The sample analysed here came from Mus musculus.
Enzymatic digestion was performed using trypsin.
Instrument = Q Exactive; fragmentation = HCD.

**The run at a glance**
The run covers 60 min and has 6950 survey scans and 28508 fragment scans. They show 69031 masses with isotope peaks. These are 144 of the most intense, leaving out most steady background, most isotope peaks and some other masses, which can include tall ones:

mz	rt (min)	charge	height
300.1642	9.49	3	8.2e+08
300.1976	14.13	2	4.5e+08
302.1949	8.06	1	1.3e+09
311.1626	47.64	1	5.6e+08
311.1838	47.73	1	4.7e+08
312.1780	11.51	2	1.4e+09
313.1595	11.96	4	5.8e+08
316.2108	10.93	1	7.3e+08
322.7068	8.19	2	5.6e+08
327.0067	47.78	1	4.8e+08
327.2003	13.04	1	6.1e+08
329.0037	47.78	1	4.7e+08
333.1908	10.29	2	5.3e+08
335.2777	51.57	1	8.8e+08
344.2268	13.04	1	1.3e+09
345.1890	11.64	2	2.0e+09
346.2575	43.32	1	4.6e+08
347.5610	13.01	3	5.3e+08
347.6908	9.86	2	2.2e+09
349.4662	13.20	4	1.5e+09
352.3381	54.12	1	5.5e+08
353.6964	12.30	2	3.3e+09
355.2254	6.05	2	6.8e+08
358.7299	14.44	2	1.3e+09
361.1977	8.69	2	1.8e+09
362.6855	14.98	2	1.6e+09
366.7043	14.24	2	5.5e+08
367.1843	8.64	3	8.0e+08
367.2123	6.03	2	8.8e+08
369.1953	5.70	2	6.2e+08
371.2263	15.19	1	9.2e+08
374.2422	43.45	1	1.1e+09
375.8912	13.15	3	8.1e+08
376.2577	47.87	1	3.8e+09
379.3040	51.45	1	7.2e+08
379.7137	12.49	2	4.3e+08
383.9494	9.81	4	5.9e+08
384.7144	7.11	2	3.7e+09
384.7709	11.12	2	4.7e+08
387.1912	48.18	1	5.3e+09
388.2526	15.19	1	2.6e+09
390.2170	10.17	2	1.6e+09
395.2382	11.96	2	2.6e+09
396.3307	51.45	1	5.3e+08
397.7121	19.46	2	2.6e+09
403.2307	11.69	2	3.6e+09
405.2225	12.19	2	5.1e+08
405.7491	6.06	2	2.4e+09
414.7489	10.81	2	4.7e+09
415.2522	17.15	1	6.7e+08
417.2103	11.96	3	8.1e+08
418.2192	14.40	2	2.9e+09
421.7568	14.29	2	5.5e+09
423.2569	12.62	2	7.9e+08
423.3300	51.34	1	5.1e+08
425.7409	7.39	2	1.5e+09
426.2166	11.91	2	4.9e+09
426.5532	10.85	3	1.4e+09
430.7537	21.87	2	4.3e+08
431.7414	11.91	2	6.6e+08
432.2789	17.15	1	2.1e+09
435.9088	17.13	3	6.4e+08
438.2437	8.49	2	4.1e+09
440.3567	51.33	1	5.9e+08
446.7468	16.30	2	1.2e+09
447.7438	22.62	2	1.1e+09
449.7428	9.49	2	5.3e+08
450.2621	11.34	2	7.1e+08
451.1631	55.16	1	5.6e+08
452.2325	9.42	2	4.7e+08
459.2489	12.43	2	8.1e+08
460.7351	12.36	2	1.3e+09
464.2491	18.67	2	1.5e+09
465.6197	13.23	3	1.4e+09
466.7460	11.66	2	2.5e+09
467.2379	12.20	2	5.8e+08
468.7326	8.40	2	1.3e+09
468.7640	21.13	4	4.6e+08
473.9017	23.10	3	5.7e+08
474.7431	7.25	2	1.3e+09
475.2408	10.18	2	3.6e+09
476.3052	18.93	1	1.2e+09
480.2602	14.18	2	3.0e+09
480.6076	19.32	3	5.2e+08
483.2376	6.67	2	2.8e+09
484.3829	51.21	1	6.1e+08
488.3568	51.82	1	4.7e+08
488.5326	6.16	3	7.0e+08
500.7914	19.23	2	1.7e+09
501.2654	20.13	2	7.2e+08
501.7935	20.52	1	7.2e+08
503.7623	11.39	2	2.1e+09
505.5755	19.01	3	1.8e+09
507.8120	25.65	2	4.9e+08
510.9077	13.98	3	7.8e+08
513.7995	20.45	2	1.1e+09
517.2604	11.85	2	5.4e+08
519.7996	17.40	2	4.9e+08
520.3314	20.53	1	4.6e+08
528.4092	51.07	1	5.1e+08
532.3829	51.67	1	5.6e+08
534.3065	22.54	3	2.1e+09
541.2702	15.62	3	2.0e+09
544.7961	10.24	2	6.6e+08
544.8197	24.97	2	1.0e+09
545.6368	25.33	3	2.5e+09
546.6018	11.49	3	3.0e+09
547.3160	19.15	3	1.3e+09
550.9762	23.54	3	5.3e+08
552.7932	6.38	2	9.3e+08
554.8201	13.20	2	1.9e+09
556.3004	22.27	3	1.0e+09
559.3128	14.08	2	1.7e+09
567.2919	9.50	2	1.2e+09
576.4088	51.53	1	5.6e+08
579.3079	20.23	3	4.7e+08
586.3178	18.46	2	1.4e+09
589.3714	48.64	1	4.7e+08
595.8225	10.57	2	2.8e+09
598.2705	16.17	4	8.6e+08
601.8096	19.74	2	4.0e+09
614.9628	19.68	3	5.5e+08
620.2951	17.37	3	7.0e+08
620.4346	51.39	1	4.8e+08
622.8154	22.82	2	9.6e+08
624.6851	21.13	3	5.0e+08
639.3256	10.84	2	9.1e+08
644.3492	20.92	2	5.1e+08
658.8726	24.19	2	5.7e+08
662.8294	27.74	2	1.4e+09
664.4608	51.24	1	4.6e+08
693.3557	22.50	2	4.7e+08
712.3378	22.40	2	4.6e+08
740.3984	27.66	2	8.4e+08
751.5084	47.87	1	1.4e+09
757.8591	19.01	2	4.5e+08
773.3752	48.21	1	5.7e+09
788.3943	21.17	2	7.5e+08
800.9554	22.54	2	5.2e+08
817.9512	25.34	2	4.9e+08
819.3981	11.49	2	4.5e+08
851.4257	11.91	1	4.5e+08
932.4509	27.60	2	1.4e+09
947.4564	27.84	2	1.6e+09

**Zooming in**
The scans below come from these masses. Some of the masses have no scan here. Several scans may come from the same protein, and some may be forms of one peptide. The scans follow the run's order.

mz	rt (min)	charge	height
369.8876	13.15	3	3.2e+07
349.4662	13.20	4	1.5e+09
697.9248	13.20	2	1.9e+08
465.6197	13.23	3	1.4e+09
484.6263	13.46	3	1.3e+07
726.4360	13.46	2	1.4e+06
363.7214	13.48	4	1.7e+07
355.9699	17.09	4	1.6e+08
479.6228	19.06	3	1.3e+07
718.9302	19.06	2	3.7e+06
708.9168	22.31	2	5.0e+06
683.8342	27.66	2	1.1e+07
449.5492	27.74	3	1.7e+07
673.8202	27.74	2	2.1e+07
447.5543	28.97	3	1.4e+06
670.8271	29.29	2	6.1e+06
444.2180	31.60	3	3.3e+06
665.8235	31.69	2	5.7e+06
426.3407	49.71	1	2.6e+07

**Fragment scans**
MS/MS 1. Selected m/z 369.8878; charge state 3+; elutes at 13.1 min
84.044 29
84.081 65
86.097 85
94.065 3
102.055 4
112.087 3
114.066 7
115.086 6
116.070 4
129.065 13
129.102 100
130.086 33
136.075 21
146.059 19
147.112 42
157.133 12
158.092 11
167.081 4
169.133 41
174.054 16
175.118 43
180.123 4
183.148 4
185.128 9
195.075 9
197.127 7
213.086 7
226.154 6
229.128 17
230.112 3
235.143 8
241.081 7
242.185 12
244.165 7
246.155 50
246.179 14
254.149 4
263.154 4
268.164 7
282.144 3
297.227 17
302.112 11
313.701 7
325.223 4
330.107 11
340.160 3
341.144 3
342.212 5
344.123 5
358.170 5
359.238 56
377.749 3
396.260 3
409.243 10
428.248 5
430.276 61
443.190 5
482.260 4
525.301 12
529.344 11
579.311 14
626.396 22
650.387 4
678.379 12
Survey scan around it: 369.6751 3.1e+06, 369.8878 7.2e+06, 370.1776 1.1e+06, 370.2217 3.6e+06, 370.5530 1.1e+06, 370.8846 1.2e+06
Explained peaks: 175.118 y1, 246.155 y2, 359.238 y3, 180.123 y3++, 430.276 y4, 529.344 y5, 626.396 y6, 313.701 y6++, 377.749 y7++, 241.081 b2, 482.260 b4, 579.311 b5, 678.379 b6, 158.092 y1-NH3, 229.128 y2-NH3, 342.212 y3-NH3, 102.055 a1, 213.086 a2, 650.387 a6, 157.133 internal AL-CO, 169.133 internal PV-CO, 185.128 internal AL, 197.127 internal PV, 226.154 internal KP, 242.185 internal LK, 268.164 internal PVA, 325.223 internal KPV, 396.260 internal KPVA, 84.044 imm E-H2O, 84.081 imm K-NH3, 86.097 imm L/I, 112.087 imm R-NH3
Proposed peptide: EE(-h2o)LKPVALAR (tentative); else E(-h2o)ELKPVALAR (tentative)

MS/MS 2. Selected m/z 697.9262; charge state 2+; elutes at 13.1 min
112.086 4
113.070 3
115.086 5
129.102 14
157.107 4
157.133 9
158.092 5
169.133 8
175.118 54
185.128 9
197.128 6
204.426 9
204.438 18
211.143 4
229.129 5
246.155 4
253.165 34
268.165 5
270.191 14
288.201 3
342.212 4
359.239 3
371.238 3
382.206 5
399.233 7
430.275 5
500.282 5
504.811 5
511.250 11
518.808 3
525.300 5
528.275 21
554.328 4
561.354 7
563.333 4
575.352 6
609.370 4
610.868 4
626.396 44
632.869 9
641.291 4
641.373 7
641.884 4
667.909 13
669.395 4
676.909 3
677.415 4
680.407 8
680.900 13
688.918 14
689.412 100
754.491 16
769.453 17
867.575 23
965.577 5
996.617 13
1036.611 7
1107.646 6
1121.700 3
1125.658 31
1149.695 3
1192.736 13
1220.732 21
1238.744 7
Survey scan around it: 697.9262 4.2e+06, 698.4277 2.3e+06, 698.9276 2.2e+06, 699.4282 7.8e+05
Explained peaks: 175.118 y1, 246.155 y2, 359.239 y3, 430.275 y4, 626.396 y6, 754.491 y7, 867.575 y8, 996.617 y9, 1125.658 y10, 563.333 y10++, 270.191 b2, 399.233 b3, 528.275 b4, 769.453 b6, 965.577 b8, 1036.611 b9, 518.808 b9++, 1149.695 b10, 575.352 b10++, 1220.732 b11, 610.868 b11++, 157.107 y1-H2O, 158.092 y1-NH3, 229.129 y2-NH3, 342.212 y3-NH3, 609.370 y6-NH3, 1107.646 y10-H2O, 554.328 y10-H2O++, 632.869 y11-NH3++, 253.165 b2-NH3, 382.206 b3-NH3, 511.250 b4-NH3, 371.238 a3, 500.282 a4, 1121.700 a10, 1192.736 a11, 688.918 prec-H2O++, 689.412 prec-NH3++, 157.133 internal AL-CO, 169.133 internal PV-CO, 185.128 internal AL, 197.128 internal PV, 268.165 internal PVA, 112.086 imm R-NH3
Proposed peptide: LREELKPVALAR (confident)

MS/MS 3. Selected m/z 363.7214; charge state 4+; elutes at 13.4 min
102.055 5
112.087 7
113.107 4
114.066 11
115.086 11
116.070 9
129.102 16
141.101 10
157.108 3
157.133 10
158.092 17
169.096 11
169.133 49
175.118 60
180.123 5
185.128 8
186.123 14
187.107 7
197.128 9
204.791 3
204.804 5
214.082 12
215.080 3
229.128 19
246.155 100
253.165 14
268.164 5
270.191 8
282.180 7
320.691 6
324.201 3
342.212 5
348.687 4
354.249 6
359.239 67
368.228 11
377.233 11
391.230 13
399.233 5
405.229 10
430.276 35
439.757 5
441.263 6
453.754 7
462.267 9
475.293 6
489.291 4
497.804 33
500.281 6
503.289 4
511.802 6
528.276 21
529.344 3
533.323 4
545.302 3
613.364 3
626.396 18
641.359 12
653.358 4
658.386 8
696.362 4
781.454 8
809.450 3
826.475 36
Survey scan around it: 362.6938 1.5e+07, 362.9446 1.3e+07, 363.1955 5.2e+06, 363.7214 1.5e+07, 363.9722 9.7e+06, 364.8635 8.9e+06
Against scan 2, this peptide measures about 57.02 Da heavier. The peaks in common include scan 2's b2, b3, b4, y1, y2, y3, y4 and y6. Shifted by that mass: that scan's b6 to 826.475.
Explained peaks: 175.118 y1, 246.155 y2, 359.239 y3, 180.123 y3++, 430.276 y4, 529.344 y5, 626.396 y6, 270.191 b2, 399.233 b3, 528.276 b4, 641.359 b5, 826.475 b6, 462.267 b7++, 511.802 b8++, 157.108 y1-H2O, 158.092 y1-NH3, 229.128 y2-NH3, 342.212 y3-NH3, 253.165 b2-NH3, 809.450 b6-NH3, 405.229 b6-NH3++, 453.754 b7-NH3++, 503.289 b8-NH3++, 500.281 a4, 613.364 a5, 157.133 internal AL-CO, 169.133 internal PV-CO, 185.128 internal AL, 197.128 internal PV, 268.164 internal PVA, 102.055 imm E, 112.087 imm R-NH3
Proposed peptide: LREELK(cam)PVALAR (fairly confident)

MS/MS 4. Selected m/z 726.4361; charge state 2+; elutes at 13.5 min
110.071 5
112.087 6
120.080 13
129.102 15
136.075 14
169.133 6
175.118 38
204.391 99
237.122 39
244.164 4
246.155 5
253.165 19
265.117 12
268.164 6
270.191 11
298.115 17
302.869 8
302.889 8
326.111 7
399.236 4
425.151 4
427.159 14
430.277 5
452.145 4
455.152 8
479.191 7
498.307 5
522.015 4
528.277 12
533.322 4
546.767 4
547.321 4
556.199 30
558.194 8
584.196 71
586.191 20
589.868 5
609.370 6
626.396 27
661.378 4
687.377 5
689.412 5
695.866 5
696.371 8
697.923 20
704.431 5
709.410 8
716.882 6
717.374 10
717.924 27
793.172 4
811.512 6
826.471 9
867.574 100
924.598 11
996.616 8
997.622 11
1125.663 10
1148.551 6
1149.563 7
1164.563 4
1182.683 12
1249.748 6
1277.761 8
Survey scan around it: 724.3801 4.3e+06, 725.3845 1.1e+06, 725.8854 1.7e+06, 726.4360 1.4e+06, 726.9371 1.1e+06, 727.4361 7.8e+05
Same neutral mass as scan 3, in a different charge state and at about the same time. The peaks in common include that scan's b2, b3, b4, b6, y1, y2, y4 and y6.
Explained peaks: 175.118 y1, 246.155 y2, 430.277 y4, 626.396 y6, 811.512 y7, 924.598 y8, 1182.683 y10, 270.191 b2, 399.236 b3, 528.277 b4, 826.471 b6, 547.321 b9++, 1277.761 b11, 609.370 y6-NH3, 661.378 y11-NH3++, 253.165 b2-NH3, 717.924 prec-NH3++, 268.164 internal PVA, 112.087 imm R-NH3
Proposed peptide: LREELK(cam)PVALAR (fairly confident)

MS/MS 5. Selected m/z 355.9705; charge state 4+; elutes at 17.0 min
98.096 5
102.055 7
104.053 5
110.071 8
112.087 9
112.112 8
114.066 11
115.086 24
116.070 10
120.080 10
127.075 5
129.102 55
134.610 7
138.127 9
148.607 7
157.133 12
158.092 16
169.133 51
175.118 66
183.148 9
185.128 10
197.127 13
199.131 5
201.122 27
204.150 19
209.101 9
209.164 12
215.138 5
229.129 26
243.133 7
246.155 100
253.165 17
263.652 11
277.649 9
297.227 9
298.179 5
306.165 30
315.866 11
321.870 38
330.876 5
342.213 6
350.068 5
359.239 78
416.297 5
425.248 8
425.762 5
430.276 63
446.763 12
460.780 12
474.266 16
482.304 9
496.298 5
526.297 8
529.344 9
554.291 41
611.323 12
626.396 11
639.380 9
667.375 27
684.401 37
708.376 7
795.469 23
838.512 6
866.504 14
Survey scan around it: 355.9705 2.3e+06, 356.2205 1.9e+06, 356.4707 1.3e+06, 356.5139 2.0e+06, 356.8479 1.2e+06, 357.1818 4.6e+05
Against scan 2, the neutral mass is about 26.02 Da heavier. Shared peaks include that scan's y1, y2, y3, y4 and y6. Moved by the same mass: scan 2's b3 to 425.248, b4 to 554.291, b6 to 795.469.
Explained peaks: 175.118 y1, 246.155 y2, 359.239 y3, 430.276 y4, 529.344 y5, 626.396 y6, 148.607 b2++, 425.248 b3, 554.291 b4, 277.649 b4++, 667.375 b5, 795.469 b6, 446.763 b7++, 298.179 b7+++, 496.298 b8++, 158.092 y1-NH3, 229.129 y2-NH3, 342.213 y3-NH3, 112.112 a1, 526.297 a4, 639.380 a5, 157.133 internal AL-CO, 169.133 internal PV-CO, 185.128 internal AL, 197.127 internal PV, 215.138 internal EL-CO, 243.133 internal EL, 102.055 imm E, 112.087 imm R-NH3
Proposed peptide: (+26)-LREELKPVALAR (leaning)

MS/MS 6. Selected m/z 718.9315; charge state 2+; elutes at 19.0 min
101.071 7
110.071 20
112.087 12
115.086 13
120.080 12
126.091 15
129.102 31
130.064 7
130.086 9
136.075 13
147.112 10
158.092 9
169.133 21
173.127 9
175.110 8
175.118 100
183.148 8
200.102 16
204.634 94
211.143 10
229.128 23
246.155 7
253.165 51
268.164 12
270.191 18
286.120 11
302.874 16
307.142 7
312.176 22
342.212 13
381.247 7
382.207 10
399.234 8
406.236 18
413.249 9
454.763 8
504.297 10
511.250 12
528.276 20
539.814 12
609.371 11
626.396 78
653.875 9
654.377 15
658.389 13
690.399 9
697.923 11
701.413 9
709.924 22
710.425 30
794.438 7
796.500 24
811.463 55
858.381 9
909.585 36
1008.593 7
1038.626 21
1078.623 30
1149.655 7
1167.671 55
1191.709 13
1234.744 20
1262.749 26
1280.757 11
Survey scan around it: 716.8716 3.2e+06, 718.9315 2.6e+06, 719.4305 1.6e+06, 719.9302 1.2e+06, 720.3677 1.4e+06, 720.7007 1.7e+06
Relative to scan 3, this peptide measures about 15.01 Da lighter. The peaks in common include scan 3's b2, b3, b4, y1, y2 and y6. Shifted by that mass, divided by the ion's charge: that scan's b6 to 811.463, b7++ to 454.763, b8++ to 504.297.
Explained peaks: 175.118 y1, 246.155 y2, 626.396 y6, 796.500 y7, 909.585 y8, 1038.626 y9, 1167.671 y10, 270.191 b2, 399.234 b3, 528.276 b4, 811.463 b6, 406.236 b6++, 454.763 b7++, 504.297 b8++, 1078.623 b9, 539.814 b9++, 1191.709 b10, 1262.749 b11, 158.092 y1-NH3, 229.128 y2-NH3, 342.212 y3-NH3, 413.249 y4-NH3, 609.371 y6-NH3, 1149.655 y10-H2O, 653.875 y11-NH3++, 253.165 b2-NH3, 382.207 b3-NH3, 511.250 b4-NH3, 794.438 b6-NH3, 1234.744 a11, 709.924 prec-H2O++, 268.164 internal K(ac)P, 381.247 internal LK(ac)P, 112.087 imm R-NH3, 126.091 imm K(ac)-NH3, 654.377 y11-NH3++ iso1, 710.425 prec-H2O++ iso1
Proposed peptide: LREELK(ac)PVALAR (fairly confident)

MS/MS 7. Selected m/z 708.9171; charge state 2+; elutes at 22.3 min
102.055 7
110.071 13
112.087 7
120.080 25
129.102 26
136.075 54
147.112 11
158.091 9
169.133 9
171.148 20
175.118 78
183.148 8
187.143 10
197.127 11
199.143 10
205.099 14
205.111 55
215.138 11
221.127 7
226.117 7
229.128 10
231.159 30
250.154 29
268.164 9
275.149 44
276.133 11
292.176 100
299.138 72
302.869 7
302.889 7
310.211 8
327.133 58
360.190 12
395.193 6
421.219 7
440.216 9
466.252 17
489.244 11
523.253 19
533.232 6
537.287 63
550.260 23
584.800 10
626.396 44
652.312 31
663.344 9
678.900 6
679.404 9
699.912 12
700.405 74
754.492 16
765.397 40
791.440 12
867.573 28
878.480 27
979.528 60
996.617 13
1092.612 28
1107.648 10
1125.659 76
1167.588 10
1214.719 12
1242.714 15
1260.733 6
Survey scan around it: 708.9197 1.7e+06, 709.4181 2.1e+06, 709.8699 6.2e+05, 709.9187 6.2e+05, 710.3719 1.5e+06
Explained peaks: -
Proposed peptide: no peptide assigned

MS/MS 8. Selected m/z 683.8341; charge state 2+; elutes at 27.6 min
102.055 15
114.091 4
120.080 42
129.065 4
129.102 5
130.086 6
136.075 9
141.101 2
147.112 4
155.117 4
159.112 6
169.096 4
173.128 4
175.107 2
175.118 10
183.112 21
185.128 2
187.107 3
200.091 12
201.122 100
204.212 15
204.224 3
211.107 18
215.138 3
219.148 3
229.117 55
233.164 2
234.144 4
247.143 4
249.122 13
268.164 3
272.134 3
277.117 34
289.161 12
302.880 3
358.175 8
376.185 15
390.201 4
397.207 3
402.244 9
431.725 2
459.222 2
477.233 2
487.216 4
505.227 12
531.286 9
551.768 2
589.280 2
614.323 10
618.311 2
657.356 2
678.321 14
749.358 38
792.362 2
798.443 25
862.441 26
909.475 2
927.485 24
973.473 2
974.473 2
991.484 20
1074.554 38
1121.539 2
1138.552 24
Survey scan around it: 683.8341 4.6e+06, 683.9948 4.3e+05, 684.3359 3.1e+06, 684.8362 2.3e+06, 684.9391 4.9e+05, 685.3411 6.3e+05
Explained peaks: 175.118 y1, 289.161 y2, 402.244 y3, 531.286 y4, 678.321 y5, 749.358 y6, 862.441 y7, 431.725 y7++, 991.484 y8, 1138.552 y9, 229.117 b2, 376.185 b3, 505.227 b4, 618.311 b5, 272.134 y2-NH3, 614.323 y5-CH4SO, 798.443 y7-CH4SO, 927.485 y8-CH4SO, 973.473 y8-H2O, 1074.554 y9-CH4SO, 211.107 b2-H2O, 358.175 b3-H2O, 487.216 b4-H2O, 102.055 a1, 201.122 a2, 477.233 a4, 185.128 internal IA, 219.148 internal VF-CO, 247.143 internal VF, 249.122 internal FE-CO, 277.117 internal FE, 390.201 internal FEI, 120.080 imm F, 974.473 y8-H2O iso1
Proposed peptide: (ac)-SVFEIAM(ox)ELNR (leaning)

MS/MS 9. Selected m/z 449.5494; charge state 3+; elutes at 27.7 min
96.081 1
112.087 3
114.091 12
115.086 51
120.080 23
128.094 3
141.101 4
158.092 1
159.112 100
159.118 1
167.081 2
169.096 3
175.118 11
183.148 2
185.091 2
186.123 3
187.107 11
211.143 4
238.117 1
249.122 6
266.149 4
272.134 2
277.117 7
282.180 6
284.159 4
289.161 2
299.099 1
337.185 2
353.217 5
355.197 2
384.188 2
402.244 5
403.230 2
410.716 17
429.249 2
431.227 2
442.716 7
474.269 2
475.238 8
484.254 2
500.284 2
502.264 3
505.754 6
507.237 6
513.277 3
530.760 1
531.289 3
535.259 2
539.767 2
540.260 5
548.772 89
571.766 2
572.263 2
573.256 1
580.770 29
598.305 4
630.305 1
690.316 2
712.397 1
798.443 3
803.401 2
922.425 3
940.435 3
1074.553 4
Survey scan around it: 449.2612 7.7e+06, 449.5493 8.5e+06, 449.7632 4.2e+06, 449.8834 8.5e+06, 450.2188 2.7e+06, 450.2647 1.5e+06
Explained peaks: 175.118 y1, 289.161 y2, 402.244 y3, 531.289 y4, 266.149 y4++, 507.237 y8++, 580.770 y9++, 630.305 y10++, 187.107 b2, 158.092 y1-NH3, 272.134 y2-NH3, 513.277 y4-H2O, 798.443 y7-CH4SO, 475.238 y8-CH4SO++, 548.772 y9-CH4SO++, 571.766 y9-H2O++, 572.263 y9-NH3++, 598.305 y10-CH4SO++, 169.096 b2-H2O, 159.112 a2, 299.099 internal FE(na), 112.087 imm R-NH3, 120.080 imm F
Proposed peptide: SVFEIAM(ox)ELNR plus a sodium ion in place of a proton (+21.982 Da), site not determined (fairly confident)

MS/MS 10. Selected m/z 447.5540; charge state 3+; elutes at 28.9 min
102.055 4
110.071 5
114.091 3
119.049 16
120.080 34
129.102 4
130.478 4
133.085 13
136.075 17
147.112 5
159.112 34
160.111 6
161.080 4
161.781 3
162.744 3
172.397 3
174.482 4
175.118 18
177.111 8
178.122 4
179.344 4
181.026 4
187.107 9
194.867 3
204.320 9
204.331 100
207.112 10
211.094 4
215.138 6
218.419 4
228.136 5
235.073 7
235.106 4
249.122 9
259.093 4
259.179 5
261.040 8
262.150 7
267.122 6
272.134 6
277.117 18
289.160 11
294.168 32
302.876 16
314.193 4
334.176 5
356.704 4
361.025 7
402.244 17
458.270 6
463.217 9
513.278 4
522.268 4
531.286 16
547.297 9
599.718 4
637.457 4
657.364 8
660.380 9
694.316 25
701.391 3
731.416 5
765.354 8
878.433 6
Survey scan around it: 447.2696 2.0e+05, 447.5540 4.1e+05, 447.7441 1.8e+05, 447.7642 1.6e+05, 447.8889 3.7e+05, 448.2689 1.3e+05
Against scan 9, this peptide measures about 5.99 Da lighter. Recurring here: scan 9's b2, y1, y2, y3 and y4.
Explained peaks: 175.118 y1, 289.160 y2, 402.244 y3, 531.286 y4, 694.316 y5, 765.354 y6, 878.433 y7, 187.107 b2, 334.176 b3, 463.217 b4, 272.134 y2-NH3, 513.278 y4-H2O, 159.112 a2, 102.055 imm E, 120.080 imm F
Proposed peptide: SVFEIAM(diox)ELNR (fairly confident)

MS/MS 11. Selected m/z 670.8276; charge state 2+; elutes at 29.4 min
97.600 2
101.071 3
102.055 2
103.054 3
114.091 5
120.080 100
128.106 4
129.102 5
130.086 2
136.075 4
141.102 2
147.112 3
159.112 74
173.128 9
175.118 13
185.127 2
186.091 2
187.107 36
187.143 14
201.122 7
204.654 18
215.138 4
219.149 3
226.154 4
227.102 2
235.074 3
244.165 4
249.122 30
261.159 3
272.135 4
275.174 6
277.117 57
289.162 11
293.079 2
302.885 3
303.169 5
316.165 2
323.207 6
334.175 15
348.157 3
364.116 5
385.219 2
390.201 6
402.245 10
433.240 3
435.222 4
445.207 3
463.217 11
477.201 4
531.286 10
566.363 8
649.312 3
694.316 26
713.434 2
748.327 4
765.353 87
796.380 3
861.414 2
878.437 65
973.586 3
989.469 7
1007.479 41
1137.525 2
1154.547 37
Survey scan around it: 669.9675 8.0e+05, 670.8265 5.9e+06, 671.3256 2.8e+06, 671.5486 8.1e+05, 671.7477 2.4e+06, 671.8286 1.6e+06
The same neutral mass as scan 10, in a different charge state and at about the same time. The peaks in common include that scan's b4, y1, y2, y3, y4, y5, y6 and y7.
Explained peaks: 175.118 y1, 289.162 y2, 402.245 y3, 531.286 y4, 694.316 y5, 765.353 y6, 878.437 y7, 1007.479 y8, 1154.547 y9, 187.107 b2, 334.175 b3, 463.217 b4, 272.135 y2-NH3, 385.219 y3-NH3, 748.327 y6-NH3, 861.414 y7-NH3, 989.469 y8-H2O, 1137.525 y9-NH3, 316.165 b3-H2O, 445.207 b4-H2O, 159.112 a2, 435.222 a4, 185.127 internal IA, 235.074 internal AM(diox), 249.122 internal FE-CO, 277.117 internal FE, 293.079 internal M(diox)E, 348.157 internal IAM(diox), 364.116 internal AM(diox)E, 390.201 internal FEI, 477.201 internal EIAM(diox), 102.055 imm E, 120.080 imm F
Proposed peptide: SVFEIAM(diox)ELNR (fairly confident)

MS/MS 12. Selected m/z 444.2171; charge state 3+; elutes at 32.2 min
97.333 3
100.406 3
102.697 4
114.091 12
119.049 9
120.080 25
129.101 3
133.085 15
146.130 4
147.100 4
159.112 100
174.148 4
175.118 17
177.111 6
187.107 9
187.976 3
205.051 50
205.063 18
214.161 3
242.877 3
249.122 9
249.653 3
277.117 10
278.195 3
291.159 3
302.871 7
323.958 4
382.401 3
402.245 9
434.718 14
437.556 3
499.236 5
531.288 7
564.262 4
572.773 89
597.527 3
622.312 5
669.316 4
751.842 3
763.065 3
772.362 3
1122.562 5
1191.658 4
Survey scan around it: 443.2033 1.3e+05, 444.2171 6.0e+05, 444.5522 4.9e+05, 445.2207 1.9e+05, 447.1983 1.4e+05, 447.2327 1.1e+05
Compared with scan 9, the neutral mass is about 16.00 Da lighter. The peaks in common include scan 9's b2, y1, y3 and y4. Moved by the same mass, divided by the ion's charge: that scan's y8++ to 499.236, y9++ to 572.773, y10++ to 622.312.
Explained peaks: 175.118 y1, 402.245 y3, 531.288 y4, 499.236 y8++, 572.773 y9++, 622.312 y10++, 187.107 b2, 669.316 b6, 564.262 y9-NH3++, 159.112 a2, 120.080 imm F
Proposed peptide: SVFEIAMELNR plus a sodium ion in place of a proton (+21.982 Da), site not determined (fairly confident)

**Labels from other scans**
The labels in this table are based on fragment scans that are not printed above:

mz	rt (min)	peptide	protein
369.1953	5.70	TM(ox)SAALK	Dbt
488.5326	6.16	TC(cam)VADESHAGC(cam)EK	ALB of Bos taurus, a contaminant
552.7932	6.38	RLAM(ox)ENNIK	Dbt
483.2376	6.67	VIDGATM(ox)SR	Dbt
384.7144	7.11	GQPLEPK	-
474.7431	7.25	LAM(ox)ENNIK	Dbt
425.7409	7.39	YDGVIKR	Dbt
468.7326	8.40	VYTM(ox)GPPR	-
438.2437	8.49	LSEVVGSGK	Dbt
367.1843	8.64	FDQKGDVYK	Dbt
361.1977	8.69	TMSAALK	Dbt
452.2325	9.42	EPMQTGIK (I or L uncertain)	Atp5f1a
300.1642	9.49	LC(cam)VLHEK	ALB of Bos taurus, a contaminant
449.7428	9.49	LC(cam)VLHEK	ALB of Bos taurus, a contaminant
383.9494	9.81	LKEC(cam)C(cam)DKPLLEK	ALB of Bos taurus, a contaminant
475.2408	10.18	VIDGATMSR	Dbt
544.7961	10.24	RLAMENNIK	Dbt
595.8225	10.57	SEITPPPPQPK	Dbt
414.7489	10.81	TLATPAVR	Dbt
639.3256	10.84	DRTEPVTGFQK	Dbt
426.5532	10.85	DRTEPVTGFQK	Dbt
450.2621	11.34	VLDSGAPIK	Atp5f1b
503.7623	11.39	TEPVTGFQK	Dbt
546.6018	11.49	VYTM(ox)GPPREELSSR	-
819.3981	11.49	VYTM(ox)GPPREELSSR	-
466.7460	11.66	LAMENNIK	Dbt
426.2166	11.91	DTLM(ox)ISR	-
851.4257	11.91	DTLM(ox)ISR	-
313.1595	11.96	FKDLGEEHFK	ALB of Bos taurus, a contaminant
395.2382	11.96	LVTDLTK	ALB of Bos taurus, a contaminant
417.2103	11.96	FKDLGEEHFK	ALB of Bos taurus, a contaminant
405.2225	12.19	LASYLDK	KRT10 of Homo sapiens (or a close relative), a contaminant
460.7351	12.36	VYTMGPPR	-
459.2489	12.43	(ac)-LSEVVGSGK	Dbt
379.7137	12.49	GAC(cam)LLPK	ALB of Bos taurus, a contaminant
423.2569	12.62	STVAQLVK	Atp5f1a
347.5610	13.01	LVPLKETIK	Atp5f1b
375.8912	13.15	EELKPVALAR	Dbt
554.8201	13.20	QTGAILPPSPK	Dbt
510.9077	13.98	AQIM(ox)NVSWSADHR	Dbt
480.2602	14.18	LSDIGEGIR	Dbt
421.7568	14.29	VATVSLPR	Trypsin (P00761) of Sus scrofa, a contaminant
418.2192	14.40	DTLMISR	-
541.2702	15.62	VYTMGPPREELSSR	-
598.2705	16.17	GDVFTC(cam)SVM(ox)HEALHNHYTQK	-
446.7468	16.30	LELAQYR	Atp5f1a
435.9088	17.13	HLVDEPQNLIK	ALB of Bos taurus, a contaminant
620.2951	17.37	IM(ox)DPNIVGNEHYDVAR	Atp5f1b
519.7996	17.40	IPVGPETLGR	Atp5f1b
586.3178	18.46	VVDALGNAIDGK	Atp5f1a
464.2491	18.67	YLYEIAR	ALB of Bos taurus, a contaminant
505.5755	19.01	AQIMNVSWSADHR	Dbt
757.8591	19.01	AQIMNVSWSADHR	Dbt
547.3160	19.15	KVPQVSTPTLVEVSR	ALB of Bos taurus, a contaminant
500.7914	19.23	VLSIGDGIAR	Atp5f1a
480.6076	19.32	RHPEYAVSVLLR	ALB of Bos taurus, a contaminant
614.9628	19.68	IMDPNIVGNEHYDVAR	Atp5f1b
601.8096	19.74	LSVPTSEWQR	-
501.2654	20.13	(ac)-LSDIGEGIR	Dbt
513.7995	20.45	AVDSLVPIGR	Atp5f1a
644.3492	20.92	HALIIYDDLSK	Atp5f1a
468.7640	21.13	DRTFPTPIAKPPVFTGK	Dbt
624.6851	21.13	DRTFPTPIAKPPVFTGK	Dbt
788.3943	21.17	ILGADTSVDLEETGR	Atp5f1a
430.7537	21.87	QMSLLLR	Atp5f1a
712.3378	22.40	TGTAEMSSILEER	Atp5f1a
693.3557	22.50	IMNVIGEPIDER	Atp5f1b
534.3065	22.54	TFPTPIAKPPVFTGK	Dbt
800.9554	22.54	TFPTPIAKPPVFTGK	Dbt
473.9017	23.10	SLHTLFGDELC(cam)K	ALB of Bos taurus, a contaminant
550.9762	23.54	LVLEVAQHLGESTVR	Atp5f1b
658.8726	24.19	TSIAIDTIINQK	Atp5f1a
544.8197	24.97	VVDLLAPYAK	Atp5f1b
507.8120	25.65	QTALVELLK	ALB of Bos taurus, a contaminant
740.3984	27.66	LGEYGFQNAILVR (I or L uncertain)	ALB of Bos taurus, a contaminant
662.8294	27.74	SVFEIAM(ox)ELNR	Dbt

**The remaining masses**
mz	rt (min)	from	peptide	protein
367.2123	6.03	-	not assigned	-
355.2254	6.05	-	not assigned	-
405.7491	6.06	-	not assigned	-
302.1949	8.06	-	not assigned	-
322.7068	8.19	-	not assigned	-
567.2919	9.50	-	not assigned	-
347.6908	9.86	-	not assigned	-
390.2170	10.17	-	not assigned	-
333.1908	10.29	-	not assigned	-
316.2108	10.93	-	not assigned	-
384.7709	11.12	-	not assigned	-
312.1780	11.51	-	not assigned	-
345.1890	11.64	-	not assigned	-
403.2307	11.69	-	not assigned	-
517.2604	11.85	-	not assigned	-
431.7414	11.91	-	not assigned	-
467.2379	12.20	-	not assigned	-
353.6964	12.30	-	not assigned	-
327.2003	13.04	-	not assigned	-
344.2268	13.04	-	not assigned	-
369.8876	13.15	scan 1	EE(-h2o)LKPVALAR (site uncertain)	Dbt
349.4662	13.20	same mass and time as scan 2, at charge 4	LREELKPVALAR	Dbt
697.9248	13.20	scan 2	LREELKPVALAR	Dbt
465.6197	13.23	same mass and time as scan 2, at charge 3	LREELKPVALAR	Dbt
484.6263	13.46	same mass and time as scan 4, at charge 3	LREELK(cam)PVALAR	Dbt
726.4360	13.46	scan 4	LREELK(cam)PVALAR	Dbt
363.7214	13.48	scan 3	LREELK(cam)PVALAR	Dbt
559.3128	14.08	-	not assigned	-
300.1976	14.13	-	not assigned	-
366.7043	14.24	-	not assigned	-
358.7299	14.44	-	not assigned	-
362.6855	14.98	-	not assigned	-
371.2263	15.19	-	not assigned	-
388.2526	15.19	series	likely an ethoxylated polymer, one of a series 44.026 Da apart in neutral mass	-
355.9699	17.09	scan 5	(+26)-LREELKPVALAR (uncertain)	Dbt, if the peptide is right
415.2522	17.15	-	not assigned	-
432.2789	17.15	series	likely an ethoxylated polymer, one of a series 44.026 Da apart in neutral mass	-
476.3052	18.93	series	likely an ethoxylated polymer, one of a series 44.026 Da apart in neutral mass	-
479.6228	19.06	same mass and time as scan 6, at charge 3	LREELK(ac)PVALAR	Dbt
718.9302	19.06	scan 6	LREELK(ac)PVALAR	Dbt
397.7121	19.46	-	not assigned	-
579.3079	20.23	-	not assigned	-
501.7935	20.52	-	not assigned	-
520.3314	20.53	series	likely an ethoxylated polymer, one of a series 44.026 Da apart in neutral mass	-
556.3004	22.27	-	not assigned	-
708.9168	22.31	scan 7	not assigned	-
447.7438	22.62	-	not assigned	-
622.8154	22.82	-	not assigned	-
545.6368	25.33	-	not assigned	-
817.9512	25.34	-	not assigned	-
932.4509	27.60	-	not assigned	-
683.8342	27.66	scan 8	(ac)-SVFEIAM(ox)ELNR (uncertain)	Dbt, if the peptide is right
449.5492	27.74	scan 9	SVFEIAM(ox)ELNR and a sodium ion in place of a proton (+21.982 Da), position not fixed by the fragments	Dbt
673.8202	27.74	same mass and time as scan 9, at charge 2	SVFEIAM(ox)ELNR, carrying a sodium ion in place of a proton (+21.982 Da) at an undetermined site	Dbt
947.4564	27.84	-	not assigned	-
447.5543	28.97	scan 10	SVFEIAM(diox)ELNR	Dbt
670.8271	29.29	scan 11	SVFEIAM(diox)ELNR	Dbt
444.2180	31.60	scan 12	SVFEIAMELNR + a sodium ion in place of a proton (+21.982 Da) (site open)	Dbt
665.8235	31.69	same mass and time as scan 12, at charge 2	SVFEIAMELNR, carrying a sodium ion in place of a proton (+21.982 Da) at an undetermined site	Dbt
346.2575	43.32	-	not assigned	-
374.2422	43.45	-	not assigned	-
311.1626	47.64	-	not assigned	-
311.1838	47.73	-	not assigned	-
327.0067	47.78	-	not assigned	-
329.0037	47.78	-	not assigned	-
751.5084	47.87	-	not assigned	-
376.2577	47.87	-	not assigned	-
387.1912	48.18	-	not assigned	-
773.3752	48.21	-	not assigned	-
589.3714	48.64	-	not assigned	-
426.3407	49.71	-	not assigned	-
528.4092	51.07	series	likely an ethoxylated polymer, one of a series 44.026 Da apart in neutral mass	-
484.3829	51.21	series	likely an ethoxylated polymer, one of a series 44.026 Da apart in neutral mass	-
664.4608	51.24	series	likely an ethoxylated polymer, one of a series 44.026 Da apart in neutral mass	-
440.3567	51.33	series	likely an ethoxylated polymer, one of a series 44.026 Da apart in neutral mass	-
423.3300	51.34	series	likely an ethoxylated polymer, one of a series 44.026 Da apart in neutral mass	-
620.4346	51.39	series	likely an ethoxylated polymer, one of a series 44.026 Da apart in neutral mass	-
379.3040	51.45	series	likely an ethoxylated polymer, one of a series 44.026 Da apart in neutral mass	-
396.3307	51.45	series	likely an ethoxylated polymer, one of a series 44.026 Da apart in neutral mass	-
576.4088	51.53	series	likely an ethoxylated polymer, one of a series 44.026 Da apart in neutral mass	-
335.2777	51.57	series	likely an ethoxylated polymer, one of a series 44.026 Da apart in neutral mass	-
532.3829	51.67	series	likely an ethoxylated polymer, one of a series 44.026 Da apart in neutral mass	-
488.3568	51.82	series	likely an ethoxylated polymer, one of a series 44.026 Da apart in neutral mass	-
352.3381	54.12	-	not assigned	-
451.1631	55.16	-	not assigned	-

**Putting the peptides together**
- Scans 1, 2, 3, 4, 6, 9, 10, 11 and 12: 3 peptides of Lipoamide acyltransferase component of branched-chain alpha-keto acid dehydrogenase complex, mitochondrial (Dbt, P53395). These scans cover residues 290-301 and 366-376 of its 482 residues. Scans 5 and 8 may belong here too.